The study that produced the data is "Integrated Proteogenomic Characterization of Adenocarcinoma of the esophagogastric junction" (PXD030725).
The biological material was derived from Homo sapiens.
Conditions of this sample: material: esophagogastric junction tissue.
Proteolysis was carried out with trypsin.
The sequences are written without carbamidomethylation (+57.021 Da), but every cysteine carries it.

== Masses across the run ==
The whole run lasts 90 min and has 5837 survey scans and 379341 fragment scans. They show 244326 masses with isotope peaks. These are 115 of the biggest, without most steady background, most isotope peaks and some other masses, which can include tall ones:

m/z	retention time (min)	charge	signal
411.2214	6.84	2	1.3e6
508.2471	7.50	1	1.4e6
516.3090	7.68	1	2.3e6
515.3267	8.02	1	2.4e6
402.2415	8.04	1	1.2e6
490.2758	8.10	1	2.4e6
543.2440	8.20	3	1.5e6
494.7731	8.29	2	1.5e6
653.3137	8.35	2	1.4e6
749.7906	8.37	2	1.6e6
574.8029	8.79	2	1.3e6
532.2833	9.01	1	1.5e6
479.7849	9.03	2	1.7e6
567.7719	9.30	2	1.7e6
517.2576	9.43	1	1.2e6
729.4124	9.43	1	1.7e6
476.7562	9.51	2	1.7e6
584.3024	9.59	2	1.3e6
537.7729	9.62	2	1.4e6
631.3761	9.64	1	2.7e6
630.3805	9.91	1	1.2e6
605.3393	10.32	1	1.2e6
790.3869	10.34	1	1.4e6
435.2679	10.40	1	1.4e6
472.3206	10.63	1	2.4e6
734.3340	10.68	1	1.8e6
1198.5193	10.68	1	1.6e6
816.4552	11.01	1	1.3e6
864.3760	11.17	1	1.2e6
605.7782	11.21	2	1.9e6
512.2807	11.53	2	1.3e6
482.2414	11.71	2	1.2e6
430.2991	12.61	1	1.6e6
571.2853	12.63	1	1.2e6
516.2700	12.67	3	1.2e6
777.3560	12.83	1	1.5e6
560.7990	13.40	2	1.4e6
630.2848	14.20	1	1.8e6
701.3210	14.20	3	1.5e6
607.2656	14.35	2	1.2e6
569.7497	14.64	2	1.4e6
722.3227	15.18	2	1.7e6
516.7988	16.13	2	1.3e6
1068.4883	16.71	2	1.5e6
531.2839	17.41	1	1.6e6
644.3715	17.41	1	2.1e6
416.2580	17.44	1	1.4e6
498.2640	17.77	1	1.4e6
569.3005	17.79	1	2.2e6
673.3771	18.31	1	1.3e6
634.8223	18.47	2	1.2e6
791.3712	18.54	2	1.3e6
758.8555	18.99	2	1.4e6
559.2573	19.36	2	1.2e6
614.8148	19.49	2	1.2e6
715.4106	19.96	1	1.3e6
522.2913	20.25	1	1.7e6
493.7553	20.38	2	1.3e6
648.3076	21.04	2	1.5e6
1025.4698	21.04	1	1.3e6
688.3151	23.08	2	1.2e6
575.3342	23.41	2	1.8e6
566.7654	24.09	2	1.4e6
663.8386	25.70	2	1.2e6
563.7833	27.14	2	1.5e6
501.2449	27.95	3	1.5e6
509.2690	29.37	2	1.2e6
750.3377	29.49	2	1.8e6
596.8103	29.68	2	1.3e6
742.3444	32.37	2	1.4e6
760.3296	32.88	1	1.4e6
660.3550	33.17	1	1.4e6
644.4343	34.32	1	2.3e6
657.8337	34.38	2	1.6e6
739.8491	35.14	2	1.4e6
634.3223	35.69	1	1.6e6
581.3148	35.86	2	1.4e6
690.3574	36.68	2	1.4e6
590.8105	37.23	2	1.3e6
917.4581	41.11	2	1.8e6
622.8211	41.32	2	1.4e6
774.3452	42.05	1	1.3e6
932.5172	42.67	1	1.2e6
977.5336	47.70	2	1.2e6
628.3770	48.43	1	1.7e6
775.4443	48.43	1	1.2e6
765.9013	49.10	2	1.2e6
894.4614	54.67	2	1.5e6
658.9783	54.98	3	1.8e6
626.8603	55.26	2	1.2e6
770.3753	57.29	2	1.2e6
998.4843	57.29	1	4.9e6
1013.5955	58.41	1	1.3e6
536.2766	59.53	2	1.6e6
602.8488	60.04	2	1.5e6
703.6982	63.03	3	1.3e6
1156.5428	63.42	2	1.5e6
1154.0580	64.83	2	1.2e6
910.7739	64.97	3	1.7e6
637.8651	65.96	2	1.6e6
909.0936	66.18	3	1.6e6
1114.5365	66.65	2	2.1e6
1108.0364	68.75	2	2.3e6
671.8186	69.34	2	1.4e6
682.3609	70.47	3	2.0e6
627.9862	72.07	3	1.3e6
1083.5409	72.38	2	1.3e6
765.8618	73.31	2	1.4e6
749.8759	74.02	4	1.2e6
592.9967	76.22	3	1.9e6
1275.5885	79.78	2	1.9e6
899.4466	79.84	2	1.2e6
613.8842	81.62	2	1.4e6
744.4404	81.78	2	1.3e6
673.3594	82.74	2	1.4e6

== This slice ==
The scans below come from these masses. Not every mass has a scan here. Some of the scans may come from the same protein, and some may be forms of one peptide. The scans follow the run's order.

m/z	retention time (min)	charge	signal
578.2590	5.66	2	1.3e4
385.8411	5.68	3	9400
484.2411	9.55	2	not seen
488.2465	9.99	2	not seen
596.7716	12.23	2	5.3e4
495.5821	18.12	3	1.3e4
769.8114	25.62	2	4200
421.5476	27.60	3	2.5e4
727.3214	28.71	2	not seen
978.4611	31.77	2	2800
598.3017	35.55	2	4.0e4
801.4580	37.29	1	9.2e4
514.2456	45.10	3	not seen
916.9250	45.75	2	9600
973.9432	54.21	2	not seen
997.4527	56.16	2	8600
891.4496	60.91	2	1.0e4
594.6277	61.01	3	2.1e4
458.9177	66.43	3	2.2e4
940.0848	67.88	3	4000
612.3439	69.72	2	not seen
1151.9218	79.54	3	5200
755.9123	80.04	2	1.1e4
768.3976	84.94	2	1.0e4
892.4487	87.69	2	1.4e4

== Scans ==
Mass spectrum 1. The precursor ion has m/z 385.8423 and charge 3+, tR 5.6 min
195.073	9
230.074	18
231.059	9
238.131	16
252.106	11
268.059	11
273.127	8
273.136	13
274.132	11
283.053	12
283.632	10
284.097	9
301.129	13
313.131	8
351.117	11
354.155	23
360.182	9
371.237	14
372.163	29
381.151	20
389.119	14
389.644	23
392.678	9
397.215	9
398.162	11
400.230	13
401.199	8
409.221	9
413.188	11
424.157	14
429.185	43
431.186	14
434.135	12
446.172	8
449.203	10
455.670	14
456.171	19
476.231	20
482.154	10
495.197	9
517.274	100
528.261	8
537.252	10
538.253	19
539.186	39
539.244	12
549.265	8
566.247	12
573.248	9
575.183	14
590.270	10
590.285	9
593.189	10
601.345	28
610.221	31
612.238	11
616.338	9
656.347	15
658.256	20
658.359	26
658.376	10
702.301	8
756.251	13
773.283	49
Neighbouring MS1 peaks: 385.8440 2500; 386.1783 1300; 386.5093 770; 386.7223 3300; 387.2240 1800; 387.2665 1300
Interpreted peaks:
- b4, 429.185
- b3, 372.163
- b7-NH3++, 389.644
- b3-H2O, 354.155
- y4, 476.231
- a5, 538.253
- b8++, 455.670
- GHND internal, 424.157
- a2, 273.136
- b2, 301.129
- b5, 566.247
- b7++, 398.162
- b5++, 283.632
- y7++, 392.678
- y5, 590.285
- y5-NH3, 573.248
Suggested sequence: HYAGHNDDVK (99%)
Source protein: Echinoderm microtubule-associated protein-like 1 (EML1, O00423)

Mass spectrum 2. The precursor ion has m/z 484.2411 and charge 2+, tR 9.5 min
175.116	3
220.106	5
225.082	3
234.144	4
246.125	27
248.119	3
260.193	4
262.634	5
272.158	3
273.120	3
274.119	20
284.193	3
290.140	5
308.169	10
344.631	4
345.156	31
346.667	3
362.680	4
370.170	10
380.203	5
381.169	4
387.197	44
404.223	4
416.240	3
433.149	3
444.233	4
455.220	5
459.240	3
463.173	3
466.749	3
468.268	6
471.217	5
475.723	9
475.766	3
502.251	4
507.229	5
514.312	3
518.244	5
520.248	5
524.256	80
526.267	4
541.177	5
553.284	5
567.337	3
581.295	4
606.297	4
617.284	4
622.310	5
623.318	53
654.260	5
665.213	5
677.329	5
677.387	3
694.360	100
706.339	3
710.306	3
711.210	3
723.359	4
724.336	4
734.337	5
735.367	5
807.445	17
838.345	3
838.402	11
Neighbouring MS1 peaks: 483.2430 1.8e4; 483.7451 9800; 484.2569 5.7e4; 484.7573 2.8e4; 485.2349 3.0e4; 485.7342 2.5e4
Interpreted peaks:
- y6, 694.360
- y4, 524.256
- y5, 623.318
- y3, 387.197
- b3, 345.156
- a2, 246.125
- b2, 274.119
- y7, 807.445
- y3-NH3, 370.170
- AVH internal, 308.169
- precursor-NH3++, 475.723
- y4++, 262.634
- y2, 290.140
- y6-NH3, 677.329
- y4-NH3, 507.229
- y7++, 404.223
- y5-NH3, 606.297
- b5, 581.295
- b4, 444.233
- y2-NH3, 273.120
- LAV internal, 284.193
- y1, 175.116
Suggested sequence: CLAVHPDR (99%)
Source protein: Echinoderm microtubule-associated protein-like 1 (EML1, O00423)

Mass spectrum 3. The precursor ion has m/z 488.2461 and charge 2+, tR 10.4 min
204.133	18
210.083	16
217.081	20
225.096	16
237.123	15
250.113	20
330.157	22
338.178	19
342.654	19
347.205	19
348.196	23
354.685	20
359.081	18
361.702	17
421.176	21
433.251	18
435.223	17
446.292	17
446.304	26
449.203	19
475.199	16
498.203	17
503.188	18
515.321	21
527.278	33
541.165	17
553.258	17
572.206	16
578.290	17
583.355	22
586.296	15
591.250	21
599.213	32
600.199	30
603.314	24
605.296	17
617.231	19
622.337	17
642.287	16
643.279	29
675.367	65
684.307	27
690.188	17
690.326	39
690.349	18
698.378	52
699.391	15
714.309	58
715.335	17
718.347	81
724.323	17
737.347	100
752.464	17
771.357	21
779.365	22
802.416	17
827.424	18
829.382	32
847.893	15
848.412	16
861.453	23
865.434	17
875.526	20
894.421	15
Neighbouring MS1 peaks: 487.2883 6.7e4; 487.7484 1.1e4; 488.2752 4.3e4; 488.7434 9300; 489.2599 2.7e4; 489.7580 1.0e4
Interpreted peaks:
- y6, 698.378
- b7, 829.382
- b5-H2O, 599.213
- b5-NH3, 600.199
- y7, 861.453
- y5, 583.355
- b5, 617.231
- y4, 446.292
Suggested sequence: NYDHSLVK (90%)
Source protein: 2-5A-dependent ribonuclease (RNASEL, Q05823)

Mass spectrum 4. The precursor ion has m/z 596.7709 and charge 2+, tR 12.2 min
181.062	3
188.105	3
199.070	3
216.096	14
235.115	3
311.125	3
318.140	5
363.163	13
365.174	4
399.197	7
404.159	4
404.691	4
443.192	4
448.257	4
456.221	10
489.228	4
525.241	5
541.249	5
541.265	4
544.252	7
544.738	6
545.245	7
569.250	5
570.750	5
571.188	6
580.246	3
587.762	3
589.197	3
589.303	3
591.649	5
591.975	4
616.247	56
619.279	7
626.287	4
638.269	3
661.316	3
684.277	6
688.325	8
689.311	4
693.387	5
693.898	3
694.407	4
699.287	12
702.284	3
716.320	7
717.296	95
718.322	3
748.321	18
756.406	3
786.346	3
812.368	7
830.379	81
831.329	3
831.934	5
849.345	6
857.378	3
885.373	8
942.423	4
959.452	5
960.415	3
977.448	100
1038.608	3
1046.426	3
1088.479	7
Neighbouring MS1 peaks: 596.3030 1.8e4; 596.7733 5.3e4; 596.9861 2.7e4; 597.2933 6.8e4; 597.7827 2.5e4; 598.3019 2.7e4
Interpreted peaks:
- y8, 977.448
- y6, 717.296
- y7, 830.379
- y5, 616.247
- b2, 216.096
- b3, 363.163
- y6-H2O, 699.287
- y4, 456.221
- y9-H2O++, 544.252
- y3, 399.197
- y9-NH3, 1088.479
- y9-NH3++ isotope, 545.245
- y7-H2O, 812.368
- y9-NH3++, 544.738
- y8++, 489.228
- precursor-H2O++, 587.762
- y8-NH3, 960.415
- a2, 188.105
- b9, 1046.426
- b2-NH3, 199.070
Suggested sequence: SQFLTCGHDK (99%)
Source protein: Echinoderm microtubule-associated protein-like 1 (EML1, O00423)

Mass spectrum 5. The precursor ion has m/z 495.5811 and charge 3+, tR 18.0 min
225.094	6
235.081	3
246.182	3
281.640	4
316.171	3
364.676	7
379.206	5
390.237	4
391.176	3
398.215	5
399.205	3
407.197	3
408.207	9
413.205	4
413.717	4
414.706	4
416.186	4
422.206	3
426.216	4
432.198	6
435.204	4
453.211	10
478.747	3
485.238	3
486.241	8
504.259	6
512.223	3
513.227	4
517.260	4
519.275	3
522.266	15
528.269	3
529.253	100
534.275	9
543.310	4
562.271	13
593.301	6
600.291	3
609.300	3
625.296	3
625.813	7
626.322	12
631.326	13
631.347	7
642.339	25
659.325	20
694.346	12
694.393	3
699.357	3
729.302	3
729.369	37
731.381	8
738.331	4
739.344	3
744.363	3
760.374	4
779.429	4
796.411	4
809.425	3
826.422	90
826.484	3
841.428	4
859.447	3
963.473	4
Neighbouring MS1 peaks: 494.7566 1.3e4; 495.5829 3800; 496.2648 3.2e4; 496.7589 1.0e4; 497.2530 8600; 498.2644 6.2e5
Interpreted peaks:
- y4, 529.253
- y7, 826.422
- y6, 729.369
- y5, 642.339
- b6, 659.325
- b5, 522.266
- a6, 631.326
- y12++, 694.346
- y11++, 625.813
- y3, 432.198
- b5-H2O, 504.259
- y8, 963.473
- b8-H2O++, 413.205
- y7++, 413.717
- b9++, 478.747
- y4-NH3, 512.223
- b8++, 422.206
- b4-H2O, 391.176
Suggested sequence: PHSSLHPSIPCPR (99%)
Source protein: Stimulator of interferon genes protein (STING1, Q86WV6)

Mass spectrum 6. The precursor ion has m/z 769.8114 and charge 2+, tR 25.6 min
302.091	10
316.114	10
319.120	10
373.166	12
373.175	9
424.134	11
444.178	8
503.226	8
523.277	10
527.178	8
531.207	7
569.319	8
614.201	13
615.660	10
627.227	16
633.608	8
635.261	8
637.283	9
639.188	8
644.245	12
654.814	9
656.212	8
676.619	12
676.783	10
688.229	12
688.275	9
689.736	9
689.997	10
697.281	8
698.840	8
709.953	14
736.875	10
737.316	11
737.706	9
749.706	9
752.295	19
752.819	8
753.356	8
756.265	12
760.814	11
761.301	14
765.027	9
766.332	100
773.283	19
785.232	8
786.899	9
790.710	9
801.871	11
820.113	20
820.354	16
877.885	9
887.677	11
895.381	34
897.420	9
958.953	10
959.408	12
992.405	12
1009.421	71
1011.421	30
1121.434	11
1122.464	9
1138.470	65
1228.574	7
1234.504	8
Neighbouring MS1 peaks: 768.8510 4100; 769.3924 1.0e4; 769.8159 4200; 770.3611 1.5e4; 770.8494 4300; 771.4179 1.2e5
Interpreted peaks:
- y6, 766.332
- y8, 1009.421
- y9, 1138.470
- y7, 895.381
- b7, 773.283
- b6-NH3, 627.227
- precursor-NH3++, 761.301
- b7-NH3, 756.265
- y8-NH3, 992.405
- b6, 644.245
- y9-NH3, 1121.434
- precursor-H2O++, 760.814
- y11++, 676.783
- y5, 637.283
Suggested sequence: GEDVENEEDEFAR (99%)
Source protein: 2-5A-dependent ribonuclease (RNASEL, Q05823)

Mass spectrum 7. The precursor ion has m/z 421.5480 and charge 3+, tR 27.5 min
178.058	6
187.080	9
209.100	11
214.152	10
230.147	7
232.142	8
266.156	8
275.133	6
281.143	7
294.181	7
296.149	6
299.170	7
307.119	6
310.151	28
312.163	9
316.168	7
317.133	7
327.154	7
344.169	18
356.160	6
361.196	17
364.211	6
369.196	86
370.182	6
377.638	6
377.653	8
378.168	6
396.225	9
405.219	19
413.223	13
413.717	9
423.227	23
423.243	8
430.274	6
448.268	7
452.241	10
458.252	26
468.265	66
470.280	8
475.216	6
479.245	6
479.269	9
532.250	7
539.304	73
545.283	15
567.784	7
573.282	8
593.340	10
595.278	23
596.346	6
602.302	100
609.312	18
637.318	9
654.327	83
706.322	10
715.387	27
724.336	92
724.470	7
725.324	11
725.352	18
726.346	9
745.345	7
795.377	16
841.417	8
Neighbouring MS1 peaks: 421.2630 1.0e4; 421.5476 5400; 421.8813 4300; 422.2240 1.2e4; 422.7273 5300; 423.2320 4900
Interpreted peaks:
- b6, 724.336
- y3, 369.196
- y6, 654.327
- y5, 539.304
- y4, 468.265
- b3, 310.151
- b4-H2O, 405.219
- b5, 609.312
- b7, 795.377
- b2, 209.100
- b6-H2O, 706.322
Suggested sequence: HATLWDAVGHR (99%)
Source protein: Echinoderm microtubule-associated protein-like 1 (EML1, O00423)

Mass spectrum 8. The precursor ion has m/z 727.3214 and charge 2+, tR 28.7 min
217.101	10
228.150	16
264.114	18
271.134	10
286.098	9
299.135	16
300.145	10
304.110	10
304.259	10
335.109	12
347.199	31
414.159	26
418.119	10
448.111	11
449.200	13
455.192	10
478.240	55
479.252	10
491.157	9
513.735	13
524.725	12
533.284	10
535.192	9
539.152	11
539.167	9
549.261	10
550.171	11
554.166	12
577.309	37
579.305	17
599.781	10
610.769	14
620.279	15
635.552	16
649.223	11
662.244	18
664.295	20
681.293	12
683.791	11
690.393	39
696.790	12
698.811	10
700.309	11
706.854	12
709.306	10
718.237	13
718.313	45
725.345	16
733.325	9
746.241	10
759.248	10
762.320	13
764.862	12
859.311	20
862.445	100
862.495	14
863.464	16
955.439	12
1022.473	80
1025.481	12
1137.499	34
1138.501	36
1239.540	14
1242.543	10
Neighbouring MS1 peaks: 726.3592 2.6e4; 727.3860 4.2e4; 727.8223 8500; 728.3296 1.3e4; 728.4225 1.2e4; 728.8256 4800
Interpreted peaks:
- y8, 862.445
- y9, 1022.473
- y4, 478.240
- precursor-H2O++, 718.313
- y6, 690.393
- y5, 577.309
- y10 isotope, 1138.501
- y10, 1137.499
- y3, 347.199
- b5-H2O, 414.159
- b9-H2O, 859.311
- b4-H2O, 299.135
- y11-H2O++, 610.769
- DCGD internal, 448.111
- b7, 649.223
- b8-H2O, 746.241
- STD internal, 304.110
- y13++, 698.811
Suggested sequence: GASTDCGDLVMTAR (99%)
Source protein: 2-5A-dependent ribonuclease (RNASEL, Q05823)

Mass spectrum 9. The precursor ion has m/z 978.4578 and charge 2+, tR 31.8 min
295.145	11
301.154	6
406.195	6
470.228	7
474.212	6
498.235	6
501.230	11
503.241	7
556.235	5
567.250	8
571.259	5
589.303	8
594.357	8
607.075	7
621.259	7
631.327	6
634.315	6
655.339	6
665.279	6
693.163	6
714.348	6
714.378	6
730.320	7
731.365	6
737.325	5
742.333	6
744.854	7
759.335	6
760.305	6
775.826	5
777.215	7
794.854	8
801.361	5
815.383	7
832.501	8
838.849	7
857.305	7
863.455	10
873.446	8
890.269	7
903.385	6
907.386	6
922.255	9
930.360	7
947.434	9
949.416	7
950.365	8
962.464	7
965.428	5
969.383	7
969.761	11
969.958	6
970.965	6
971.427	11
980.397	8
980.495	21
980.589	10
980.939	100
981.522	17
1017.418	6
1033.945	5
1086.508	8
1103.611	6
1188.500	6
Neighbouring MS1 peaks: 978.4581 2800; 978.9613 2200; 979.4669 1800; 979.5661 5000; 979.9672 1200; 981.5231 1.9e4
Interpreted peaks:
- b7, 863.455
- y3-H2O, 301.154
- y4, 406.195
- precursor-NH3++, 969.958
Suggested sequence: LLEQEHIEINDTDSDGK (60%); other (40%)
Source protein: 2-5A-dependent ribonuclease (RNASEL, Q05823), if the peptide is right

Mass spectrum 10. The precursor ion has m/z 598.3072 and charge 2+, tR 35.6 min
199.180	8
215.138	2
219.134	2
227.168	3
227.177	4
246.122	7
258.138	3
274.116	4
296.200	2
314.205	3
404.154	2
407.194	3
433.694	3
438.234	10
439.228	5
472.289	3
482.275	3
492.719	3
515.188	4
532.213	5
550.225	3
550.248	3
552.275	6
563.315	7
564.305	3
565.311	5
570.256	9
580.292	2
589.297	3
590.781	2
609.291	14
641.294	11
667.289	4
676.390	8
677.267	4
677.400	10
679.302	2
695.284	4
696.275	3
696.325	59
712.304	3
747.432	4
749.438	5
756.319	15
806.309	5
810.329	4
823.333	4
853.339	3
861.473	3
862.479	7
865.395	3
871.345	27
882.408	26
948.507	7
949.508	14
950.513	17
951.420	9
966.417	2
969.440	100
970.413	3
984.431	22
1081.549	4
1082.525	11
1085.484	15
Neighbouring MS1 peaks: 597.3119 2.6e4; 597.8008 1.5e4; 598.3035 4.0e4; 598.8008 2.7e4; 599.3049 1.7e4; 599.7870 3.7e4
Interpreted peaks:
- y8, 969.440
- y6, 696.325
- y7, 882.408
- y5, 609.291
- y9, 1082.525
- y3, 438.234
- y8-H2O, 951.420
- a2, 199.180
- SW-CO internal, 246.122
- y4, 552.275
- b2, 227.177
- SW internal, 274.116
- precursor-H2O++, 589.297
- b4-H2O, 482.275
- b3, 314.205
- y6-NH3, 679.302
- b3-H2O, 296.200
Suggested sequence: LISWSGNYQK (99%)
Source protein: Echinoderm microtubule-associated protein-like 1 (EML1, O00423)
Likely interfering peptide: LMSNALSTVTR, charge 2, m/z 596.82; its peaks: y5 563.315, y7 747.432, y8 861.473, y9 948.507

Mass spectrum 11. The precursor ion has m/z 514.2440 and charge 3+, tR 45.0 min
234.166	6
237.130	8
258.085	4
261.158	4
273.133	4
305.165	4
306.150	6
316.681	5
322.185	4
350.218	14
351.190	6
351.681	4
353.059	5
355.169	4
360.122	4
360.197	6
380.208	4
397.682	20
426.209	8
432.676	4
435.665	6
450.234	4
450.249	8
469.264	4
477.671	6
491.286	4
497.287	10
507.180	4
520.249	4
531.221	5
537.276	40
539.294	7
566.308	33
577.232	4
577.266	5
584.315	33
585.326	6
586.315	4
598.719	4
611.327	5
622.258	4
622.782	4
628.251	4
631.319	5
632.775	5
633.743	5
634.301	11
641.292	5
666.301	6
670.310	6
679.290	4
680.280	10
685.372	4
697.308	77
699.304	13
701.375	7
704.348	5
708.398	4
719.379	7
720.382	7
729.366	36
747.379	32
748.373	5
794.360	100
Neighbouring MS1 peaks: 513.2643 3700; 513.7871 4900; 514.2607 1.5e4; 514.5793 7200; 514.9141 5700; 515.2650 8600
Interpreted peaks:
- y6, 794.360
- y5, 697.308
- y4, 537.276
- b6-H2O, 729.366
- b5-H2O, 566.308
- b5, 584.315
- b6, 747.379
- y6++, 397.682
- b3, 350.218
- b4, 497.287
- y5-NH3, 680.280
- y3, 450.249
- b2, 237.130
- y2-NH3, 305.165
- y4-NH3, 520.249
- y2, 322.185
- y5-H2O, 679.290
- LF internal, 261.158
Suggested sequence: VHLFSYPCSQFR (99%)
Source protein: Echinoderm microtubule-associated protein-like 1 (EML1, O00423)

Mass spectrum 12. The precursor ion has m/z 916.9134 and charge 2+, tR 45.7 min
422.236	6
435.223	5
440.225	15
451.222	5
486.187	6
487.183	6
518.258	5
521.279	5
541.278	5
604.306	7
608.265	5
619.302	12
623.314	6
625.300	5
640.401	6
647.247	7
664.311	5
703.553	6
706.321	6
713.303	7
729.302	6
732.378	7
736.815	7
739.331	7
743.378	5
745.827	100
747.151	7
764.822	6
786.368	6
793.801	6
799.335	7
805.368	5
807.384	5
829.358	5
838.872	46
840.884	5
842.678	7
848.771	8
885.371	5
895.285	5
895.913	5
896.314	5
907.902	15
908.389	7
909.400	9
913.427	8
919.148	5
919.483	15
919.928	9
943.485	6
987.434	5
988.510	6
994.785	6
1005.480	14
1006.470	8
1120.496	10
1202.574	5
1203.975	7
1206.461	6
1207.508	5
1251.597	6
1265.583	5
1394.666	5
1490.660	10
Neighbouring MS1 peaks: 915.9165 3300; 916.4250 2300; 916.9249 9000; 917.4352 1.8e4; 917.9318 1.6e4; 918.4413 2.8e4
Interpreted peaks:
- y14++, 745.827
- y15++, 838.872
- precursor-H2O++, 907.902
- b4, 440.225
- y9, 1005.480
- y5, 619.302
- y14, 1490.660
- y10, 1120.496
- precursor-NH3++, 908.389
- y14-H2O++, 736.815
- y6, 732.378
- b9, 885.371
Suggested sequence: GVWPEGSDGTDINAVCR (99%)
Source protein: Echinoderm microtubule-associated protein-like 1 (EML1, O00423)

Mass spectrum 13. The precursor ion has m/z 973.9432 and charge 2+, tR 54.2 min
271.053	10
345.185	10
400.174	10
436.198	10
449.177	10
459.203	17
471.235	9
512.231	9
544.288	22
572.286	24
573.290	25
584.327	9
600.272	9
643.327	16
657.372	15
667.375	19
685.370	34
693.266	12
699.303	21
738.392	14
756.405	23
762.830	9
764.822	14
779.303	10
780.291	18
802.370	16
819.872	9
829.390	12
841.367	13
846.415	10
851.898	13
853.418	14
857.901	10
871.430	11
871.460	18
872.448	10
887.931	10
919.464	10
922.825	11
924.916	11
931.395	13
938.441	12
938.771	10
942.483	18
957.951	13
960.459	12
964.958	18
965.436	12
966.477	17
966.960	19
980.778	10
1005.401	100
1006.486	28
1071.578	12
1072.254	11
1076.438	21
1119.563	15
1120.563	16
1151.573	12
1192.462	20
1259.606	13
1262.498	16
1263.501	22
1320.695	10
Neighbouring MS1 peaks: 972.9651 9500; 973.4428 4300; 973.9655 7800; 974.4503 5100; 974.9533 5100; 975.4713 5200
Interpreted peaks:
- y8, 1005.401
- b6, 685.370
- b5, 572.286
- b7, 756.405
- y11 isotope, 1263.501
- y9, 1076.438
- b6-H2O, 667.375
- b9, 942.483
- b4, 459.203
- y11, 1262.498
- a6, 657.372
- b8-H2O, 853.418
- b7-H2O, 738.392
- precursor-NH3++, 965.436
- b8, 871.430
- y6, 779.303
Suggested sequence: TLEDILADAPESQN[Deamidated]NCR (50%); TLEDILADAPESQNN[Deamidated]CR (30%); TLEDILADAPESQ[Deamidated]NNCR (15%)
These differ only in where the modification sits.
Source protein: Stimulator of interferon genes protein (STING1, Q86WV6)

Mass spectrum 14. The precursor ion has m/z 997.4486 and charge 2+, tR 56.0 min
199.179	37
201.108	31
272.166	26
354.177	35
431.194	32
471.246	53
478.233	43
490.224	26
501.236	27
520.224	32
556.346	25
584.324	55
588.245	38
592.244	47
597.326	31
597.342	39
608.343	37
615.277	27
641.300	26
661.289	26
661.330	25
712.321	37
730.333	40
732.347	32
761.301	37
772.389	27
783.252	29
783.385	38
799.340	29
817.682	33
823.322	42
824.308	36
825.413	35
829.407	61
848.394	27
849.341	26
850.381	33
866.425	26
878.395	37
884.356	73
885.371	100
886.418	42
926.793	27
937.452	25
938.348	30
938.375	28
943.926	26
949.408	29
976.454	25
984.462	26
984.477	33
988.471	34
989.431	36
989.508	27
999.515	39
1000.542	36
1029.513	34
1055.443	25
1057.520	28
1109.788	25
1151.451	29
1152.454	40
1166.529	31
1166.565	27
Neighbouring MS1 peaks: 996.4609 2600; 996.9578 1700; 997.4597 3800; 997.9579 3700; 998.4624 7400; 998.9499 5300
Interpreted peaks:
- y16++, 884.356
- b5, 584.324
- y5, 592.244
- y7, 823.322
- y10 isotope, 1152.454
- a2, 199.179
- y14-H2O++, 761.301
- b8-H2O, 825.413
- y10, 1151.451
- b10, 1057.520
- b7, 772.389
Suggested sequence: ILLDEMGADVNACDNMGR (90%)
Source protein: 2-5A-dependent ribonuclease (RNASEL, Q05823)

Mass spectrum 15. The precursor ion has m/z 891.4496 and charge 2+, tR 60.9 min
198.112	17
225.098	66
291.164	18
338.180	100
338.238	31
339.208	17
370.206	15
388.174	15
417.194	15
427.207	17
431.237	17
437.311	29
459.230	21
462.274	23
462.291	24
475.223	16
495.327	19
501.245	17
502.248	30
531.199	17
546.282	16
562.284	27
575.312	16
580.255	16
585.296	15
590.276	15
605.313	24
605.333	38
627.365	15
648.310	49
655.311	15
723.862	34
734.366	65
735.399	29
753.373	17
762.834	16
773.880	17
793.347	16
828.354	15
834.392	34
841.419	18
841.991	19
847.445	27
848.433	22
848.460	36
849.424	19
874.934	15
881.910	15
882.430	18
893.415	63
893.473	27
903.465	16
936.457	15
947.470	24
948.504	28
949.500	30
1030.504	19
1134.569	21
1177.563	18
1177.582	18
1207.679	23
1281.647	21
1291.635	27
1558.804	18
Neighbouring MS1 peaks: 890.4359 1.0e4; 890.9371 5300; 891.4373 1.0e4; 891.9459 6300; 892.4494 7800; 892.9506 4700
Interpreted peaks:
- b3, 338.180
- b2, 225.098
- y7, 734.366
- b5, 648.310
- y6, 605.333
- b6, 834.392
- y9 isotope, 949.500
- y9, 948.504
- y8, 847.445
- y11, 1281.647
- y10, 1134.569
- b8-H2O, 1030.504
- b9, 1177.563
- precursor-H2O++, 882.430
- b4, 501.245
Suggested sequence: SHLYFWTLEGSSLNK (99%)
Source protein: Echinoderm microtubule-associated protein-like 1 (EML1, O00423)

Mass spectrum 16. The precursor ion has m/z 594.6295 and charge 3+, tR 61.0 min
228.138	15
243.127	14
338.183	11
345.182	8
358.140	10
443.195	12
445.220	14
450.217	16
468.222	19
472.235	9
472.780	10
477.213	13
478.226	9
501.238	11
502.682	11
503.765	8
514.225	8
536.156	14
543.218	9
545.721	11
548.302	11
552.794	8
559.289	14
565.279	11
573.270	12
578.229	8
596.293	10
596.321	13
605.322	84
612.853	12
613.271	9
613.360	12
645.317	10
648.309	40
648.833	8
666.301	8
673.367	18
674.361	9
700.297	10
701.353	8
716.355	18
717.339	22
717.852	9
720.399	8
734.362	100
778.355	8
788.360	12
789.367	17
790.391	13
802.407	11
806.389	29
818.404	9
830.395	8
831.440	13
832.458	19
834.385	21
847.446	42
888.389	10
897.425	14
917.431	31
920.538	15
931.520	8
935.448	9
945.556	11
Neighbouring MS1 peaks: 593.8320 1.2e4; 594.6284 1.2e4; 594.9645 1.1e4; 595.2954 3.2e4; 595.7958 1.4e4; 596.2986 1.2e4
The same neutral mass as scan 15, in a different charge state and at about the same time. Shared peaks include that scan's b3, b4, b5, b6, y6, y7 and y8.
Interpreted peaks:
- y7, 734.362
- y6, 605.322
- y8, 847.446
- b5, 648.309
- b7-H2O, 917.431
- a6, 806.389
- y7-NH3, 717.339
- b6, 834.385
- b7++, 468.222
- y7-H2O, 716.355
- y10-NH3++, 559.289
- y5, 548.302
- b4, 501.238
- b3, 338.183
- b14++, 818.404
- b7, 935.448
Suggested sequence: SHLYFWTLEGSSLNK (99%)
Source protein: Echinoderm microtubule-associated protein-like 1 (EML1, O00423)

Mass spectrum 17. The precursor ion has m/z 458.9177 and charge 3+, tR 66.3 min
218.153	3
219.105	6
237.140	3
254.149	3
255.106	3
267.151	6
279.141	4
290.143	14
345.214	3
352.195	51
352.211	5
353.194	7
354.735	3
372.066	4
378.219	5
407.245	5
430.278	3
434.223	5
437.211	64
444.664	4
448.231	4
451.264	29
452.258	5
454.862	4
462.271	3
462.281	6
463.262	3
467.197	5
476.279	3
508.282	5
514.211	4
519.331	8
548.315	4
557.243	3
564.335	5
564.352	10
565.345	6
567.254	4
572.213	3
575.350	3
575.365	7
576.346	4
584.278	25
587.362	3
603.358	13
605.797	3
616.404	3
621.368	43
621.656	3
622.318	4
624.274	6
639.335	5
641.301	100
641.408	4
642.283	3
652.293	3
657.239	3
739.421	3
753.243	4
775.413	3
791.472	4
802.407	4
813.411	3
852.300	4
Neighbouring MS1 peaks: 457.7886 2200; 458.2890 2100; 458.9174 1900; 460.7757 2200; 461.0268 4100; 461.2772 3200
Interpreted peaks:
- y5, 641.301
- y3, 437.211
- b3, 352.195
- b6, 621.368
- b4, 451.264
- y4, 584.278
- y2, 290.143
- b6-H2O, 603.358
- b5, 564.352
- y5-NH3, 624.274
- b8, 791.472
- y4-NH3, 567.254
Suggested sequence: TLHVIGIGFFDR (99%)
Source protein: Echinoderm microtubule-associated protein-like 1 (EML1, O00423)

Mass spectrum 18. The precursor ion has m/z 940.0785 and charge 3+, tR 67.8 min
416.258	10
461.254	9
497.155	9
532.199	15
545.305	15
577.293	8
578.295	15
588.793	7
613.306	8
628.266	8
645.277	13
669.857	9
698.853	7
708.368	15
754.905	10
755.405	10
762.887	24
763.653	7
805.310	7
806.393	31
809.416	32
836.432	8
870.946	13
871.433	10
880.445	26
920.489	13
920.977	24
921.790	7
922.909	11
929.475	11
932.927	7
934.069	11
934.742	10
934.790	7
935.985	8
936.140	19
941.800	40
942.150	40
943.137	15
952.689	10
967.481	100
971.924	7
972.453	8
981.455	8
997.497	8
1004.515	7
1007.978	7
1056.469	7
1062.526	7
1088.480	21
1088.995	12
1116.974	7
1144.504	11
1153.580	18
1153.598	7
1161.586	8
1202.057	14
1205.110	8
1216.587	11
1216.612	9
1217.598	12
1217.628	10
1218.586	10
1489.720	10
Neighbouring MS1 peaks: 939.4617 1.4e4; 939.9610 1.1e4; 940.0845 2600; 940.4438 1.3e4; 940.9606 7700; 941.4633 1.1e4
Interpreted peaks:
- b6, 532.199
- b7, 645.277
- precursor-H2O+++, 934.069
- y3, 461.254
- b7-NH3, 628.266
- b8, 805.310
Suggested sequence: SN[Deamidated]GGTNLCAVDDSNDHVLSVWDWQK (35%); SNGGTNLCAVDDSNDHVLSVWDWQ[Deamidated]K (10%); other (55%)
These differ only in where the modification sits.
Source protein: Echinoderm microtubule-associated protein-like 1 (EML1, O00423), if the peptide is right

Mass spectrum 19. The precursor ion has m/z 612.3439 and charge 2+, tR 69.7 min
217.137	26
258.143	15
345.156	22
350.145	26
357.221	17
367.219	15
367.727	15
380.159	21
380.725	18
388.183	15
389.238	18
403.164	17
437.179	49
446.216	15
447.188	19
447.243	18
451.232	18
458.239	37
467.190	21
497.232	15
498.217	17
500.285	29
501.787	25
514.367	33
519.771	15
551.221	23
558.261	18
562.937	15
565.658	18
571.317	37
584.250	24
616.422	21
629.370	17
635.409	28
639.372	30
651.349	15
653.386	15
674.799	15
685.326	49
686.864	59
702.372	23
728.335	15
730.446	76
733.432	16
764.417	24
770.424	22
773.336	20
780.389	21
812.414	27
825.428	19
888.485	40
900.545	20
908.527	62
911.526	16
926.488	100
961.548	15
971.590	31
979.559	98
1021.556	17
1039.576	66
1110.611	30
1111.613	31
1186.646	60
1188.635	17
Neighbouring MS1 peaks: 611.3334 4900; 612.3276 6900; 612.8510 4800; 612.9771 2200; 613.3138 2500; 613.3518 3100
Interpreted peaks:
- y8, 979.559
- y7, 908.527
- y9 isotope, 1111.613
- y9, 1110.611
- y5, 635.409
- a2, 217.137
- b6, 702.372
Suggested sequence: IMACILLVYK (90%)
Source protein: UDP-N-acetylglucosamine transporter (SLC35A3, Q9Y2D2)
Likely interfering peptide: VNSYWFITADHLIEK, charge 3, m/z 612.64; its peaks: y3 389.238, y8 926.488, y9 1039.576, y10 1186.646

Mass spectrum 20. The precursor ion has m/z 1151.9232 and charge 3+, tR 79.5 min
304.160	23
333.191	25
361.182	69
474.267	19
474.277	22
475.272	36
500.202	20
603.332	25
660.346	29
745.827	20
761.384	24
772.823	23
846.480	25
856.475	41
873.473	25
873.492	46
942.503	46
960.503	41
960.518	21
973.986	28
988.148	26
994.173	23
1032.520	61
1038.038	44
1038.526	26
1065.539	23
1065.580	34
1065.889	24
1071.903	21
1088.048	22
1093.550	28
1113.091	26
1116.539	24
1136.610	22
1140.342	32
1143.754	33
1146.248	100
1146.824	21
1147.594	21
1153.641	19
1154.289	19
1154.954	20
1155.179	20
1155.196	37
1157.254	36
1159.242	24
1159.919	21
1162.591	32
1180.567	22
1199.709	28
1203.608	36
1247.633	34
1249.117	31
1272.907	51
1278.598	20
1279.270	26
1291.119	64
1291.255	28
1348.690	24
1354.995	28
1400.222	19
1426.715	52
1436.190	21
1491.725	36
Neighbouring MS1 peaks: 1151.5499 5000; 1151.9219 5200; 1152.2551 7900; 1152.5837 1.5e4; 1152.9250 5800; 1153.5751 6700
Interpreted peaks:
- precursor-NH3+++, 1146.248
- b3, 361.182
- y24++, 1291.119
- y27++, 1426.715
- b9-H2O, 942.503
- b8, 873.492
- y23++, 1247.633
- a3, 333.191
- y20++, 1088.048
- b9, 960.518
- b4, 474.267
Suggested sequence: NFVLQGTLSGDFTPITQGHTDELWGLAIHASK (60%); other (40%)
Source protein: Echinoderm microtubule-associated protein-like 1 (EML1, O00423), if the peptide is right

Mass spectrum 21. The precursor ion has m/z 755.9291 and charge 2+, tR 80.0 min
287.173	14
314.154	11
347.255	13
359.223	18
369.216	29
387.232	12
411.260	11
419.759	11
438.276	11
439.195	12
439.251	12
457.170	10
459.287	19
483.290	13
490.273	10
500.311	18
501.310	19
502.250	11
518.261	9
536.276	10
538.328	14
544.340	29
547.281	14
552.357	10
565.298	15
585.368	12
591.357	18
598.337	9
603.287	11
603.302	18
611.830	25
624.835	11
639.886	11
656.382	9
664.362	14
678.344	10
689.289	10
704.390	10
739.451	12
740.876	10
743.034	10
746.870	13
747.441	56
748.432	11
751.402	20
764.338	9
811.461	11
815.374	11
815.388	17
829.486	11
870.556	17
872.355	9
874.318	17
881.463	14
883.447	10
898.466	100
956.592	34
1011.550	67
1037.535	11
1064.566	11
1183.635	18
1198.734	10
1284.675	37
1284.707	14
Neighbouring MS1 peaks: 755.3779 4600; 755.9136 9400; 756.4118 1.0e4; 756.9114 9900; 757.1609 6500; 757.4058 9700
Interpreted peaks:
- y8, 898.466
- y9, 1011.550
- y12, 1284.675
- y7, 751.402
- y11, 1183.635
- b5, 500.311
- y5, 565.298
- y6, 664.362
- y5-H2O, 547.281
- y10-H2O, 1064.566
- b4-H2O, 411.260
- b8-H2O, 829.486
Suggested sequence: ILTTALFSVSMLSK (99%)
Source protein: UDP-N-acetylglucosamine transporter (SLC35A3, Q9Y2D2)

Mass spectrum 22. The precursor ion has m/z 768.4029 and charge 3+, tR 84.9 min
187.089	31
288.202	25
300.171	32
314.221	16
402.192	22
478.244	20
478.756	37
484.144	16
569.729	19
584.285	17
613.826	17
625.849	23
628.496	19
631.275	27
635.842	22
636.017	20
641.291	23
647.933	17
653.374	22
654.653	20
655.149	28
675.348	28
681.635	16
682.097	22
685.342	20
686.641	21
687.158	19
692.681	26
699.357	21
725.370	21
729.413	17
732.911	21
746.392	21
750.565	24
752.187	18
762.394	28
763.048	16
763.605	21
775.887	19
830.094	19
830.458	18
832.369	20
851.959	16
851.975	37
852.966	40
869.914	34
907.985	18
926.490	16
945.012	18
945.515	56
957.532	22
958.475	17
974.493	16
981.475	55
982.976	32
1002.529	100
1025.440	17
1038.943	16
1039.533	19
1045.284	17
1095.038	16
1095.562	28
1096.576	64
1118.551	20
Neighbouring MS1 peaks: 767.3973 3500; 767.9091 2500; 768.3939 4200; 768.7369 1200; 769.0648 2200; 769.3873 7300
Interpreted peaks:
- y18++, 1002.529
- y15++, 851.975
- b2, 300.171
- y19++, 1095.562
- precursor-H2O+++, 762.394
- y17++, 945.012
- y4, 584.285
- b16-NH3++, 851.959
Suggested sequence: IWDSVTLNTLHVIGIGFFDR (90%)
Source protein: Echinoderm microtubule-associated protein-like 1 (EML1, O00423)

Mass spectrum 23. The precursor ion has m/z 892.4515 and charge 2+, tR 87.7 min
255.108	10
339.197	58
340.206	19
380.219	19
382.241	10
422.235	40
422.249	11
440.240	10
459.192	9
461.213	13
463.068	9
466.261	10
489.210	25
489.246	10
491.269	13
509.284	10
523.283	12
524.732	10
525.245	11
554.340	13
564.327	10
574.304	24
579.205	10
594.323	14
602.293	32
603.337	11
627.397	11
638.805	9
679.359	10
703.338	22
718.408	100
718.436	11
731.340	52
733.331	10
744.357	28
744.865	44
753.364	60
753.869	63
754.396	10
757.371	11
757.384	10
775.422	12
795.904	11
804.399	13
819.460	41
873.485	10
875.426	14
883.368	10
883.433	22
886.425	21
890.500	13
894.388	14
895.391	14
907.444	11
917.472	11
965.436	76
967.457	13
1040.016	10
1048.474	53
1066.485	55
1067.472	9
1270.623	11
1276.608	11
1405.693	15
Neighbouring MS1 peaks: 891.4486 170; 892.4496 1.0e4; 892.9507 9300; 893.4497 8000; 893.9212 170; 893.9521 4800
Interpreted peaks:
- y6, 718.408
- b9, 965.436
- b10, 1066.485
- b10-H2O, 1048.474
- b7, 731.340
- y7, 819.460
- b6, 602.293
- b5, 489.210
- a6, 574.304
- a7, 703.338
- precursor-H2O++, 883.433
- y3, 380.219
- b8 isotope, 895.391
- b8, 894.388
- y8, 890.500
- a5, 461.213
- b12, 1276.608
- y8-NH3, 873.485
Suggested sequence: AGTCVLEYATPLQTLF (99%)
Source protein: Stimulator of interferon genes protein (STING1, Q86WV6)

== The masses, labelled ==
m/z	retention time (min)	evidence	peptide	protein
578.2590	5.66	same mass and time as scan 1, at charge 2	HYAGHNDDVK	EML1
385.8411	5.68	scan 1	HYAGHNDDVK	EML1
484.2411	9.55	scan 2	CLAVHPDR	EML1
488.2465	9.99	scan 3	NYDHSLVK	RNASEL
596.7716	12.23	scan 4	SQFLTCGHDK	EML1
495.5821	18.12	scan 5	PHSSLHPSIPCPR	STING1
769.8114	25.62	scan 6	GEDVENEEDEFAR	RNASEL
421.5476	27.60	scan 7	HATLWDAVGHR	EML1
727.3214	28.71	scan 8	GASTDCGDLVMTAR	RNASEL
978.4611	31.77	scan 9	LLEQEHIEINDTDSDGK (uncertain)	RNASEL, if the peptide is right
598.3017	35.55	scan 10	LISWSGNYQK	EML1
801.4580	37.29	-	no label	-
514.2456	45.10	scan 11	VHLFSYPCSQFR	EML1
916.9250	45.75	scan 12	GVWPEGSDGTDINAVCR	EML1
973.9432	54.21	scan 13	TLEDILADAPESQN[Deamidated]NCR (site uncertain)	STING1
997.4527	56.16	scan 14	ILLDEMGADVNACDNMGR	RNASEL
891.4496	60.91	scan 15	SHLYFWTLEGSSLNK	EML1
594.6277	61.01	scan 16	SHLYFWTLEGSSLNK	EML1
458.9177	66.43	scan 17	TLHVIGIGFFDR	EML1
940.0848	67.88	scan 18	SN[Deamidated]GGTNLCAVDDSNDHVLSVWDWQK (only a guess)	EML1, if the peptide is right
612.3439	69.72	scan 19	IMACILLVYK	SLC35A3
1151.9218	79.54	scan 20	NFVLQGTLSGDFTPITQGHTDELWGLAIHASK (uncertain)	EML1, if the peptide is right
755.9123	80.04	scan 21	ILTTALFSVSMLSK	SLC35A3
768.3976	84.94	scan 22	IWDSVTLNTLHVIGIGFFDR	EML1
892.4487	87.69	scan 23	AGTCVLEYATPLQTLF	STING1

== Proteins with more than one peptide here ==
- Scans 1, 2, 4, 7, 10, 11, 12, 15, 16, 17 and 22: 10 peptides of Echinoderm microtubule-associated protein-like 1 (EML1, O00423). These scans cover residues 266-283, 307-326, 393-407, 484-493, 556-576, 731-747 and 763-774 of its 815 residues. Scans 18 and 20 may belong here too.
- Scans 3, 6, 8 and 14: 4 peptides of 2-5A-dependent ribonuclease (RNASEL, Q05823). These scans cover residues 186-203, 296-309, 311-318 and 450-462 of its 741 residues. Scan 9 may belong here too.
- Scans 5, 13 and 23: 3 peptides of Stimulator of interferon genes protein (STING1, Q86WV6). These scans cover residues 2-14, 254-269 and 294-310 of its 379 residues.
- Scans 19 and 21: 2 peptides of UDP-N-acetylglucosamine transporter (SLC35A3, Q9Y2D2). These scans cover residues 51-60 and 121-134 of its 325 residues.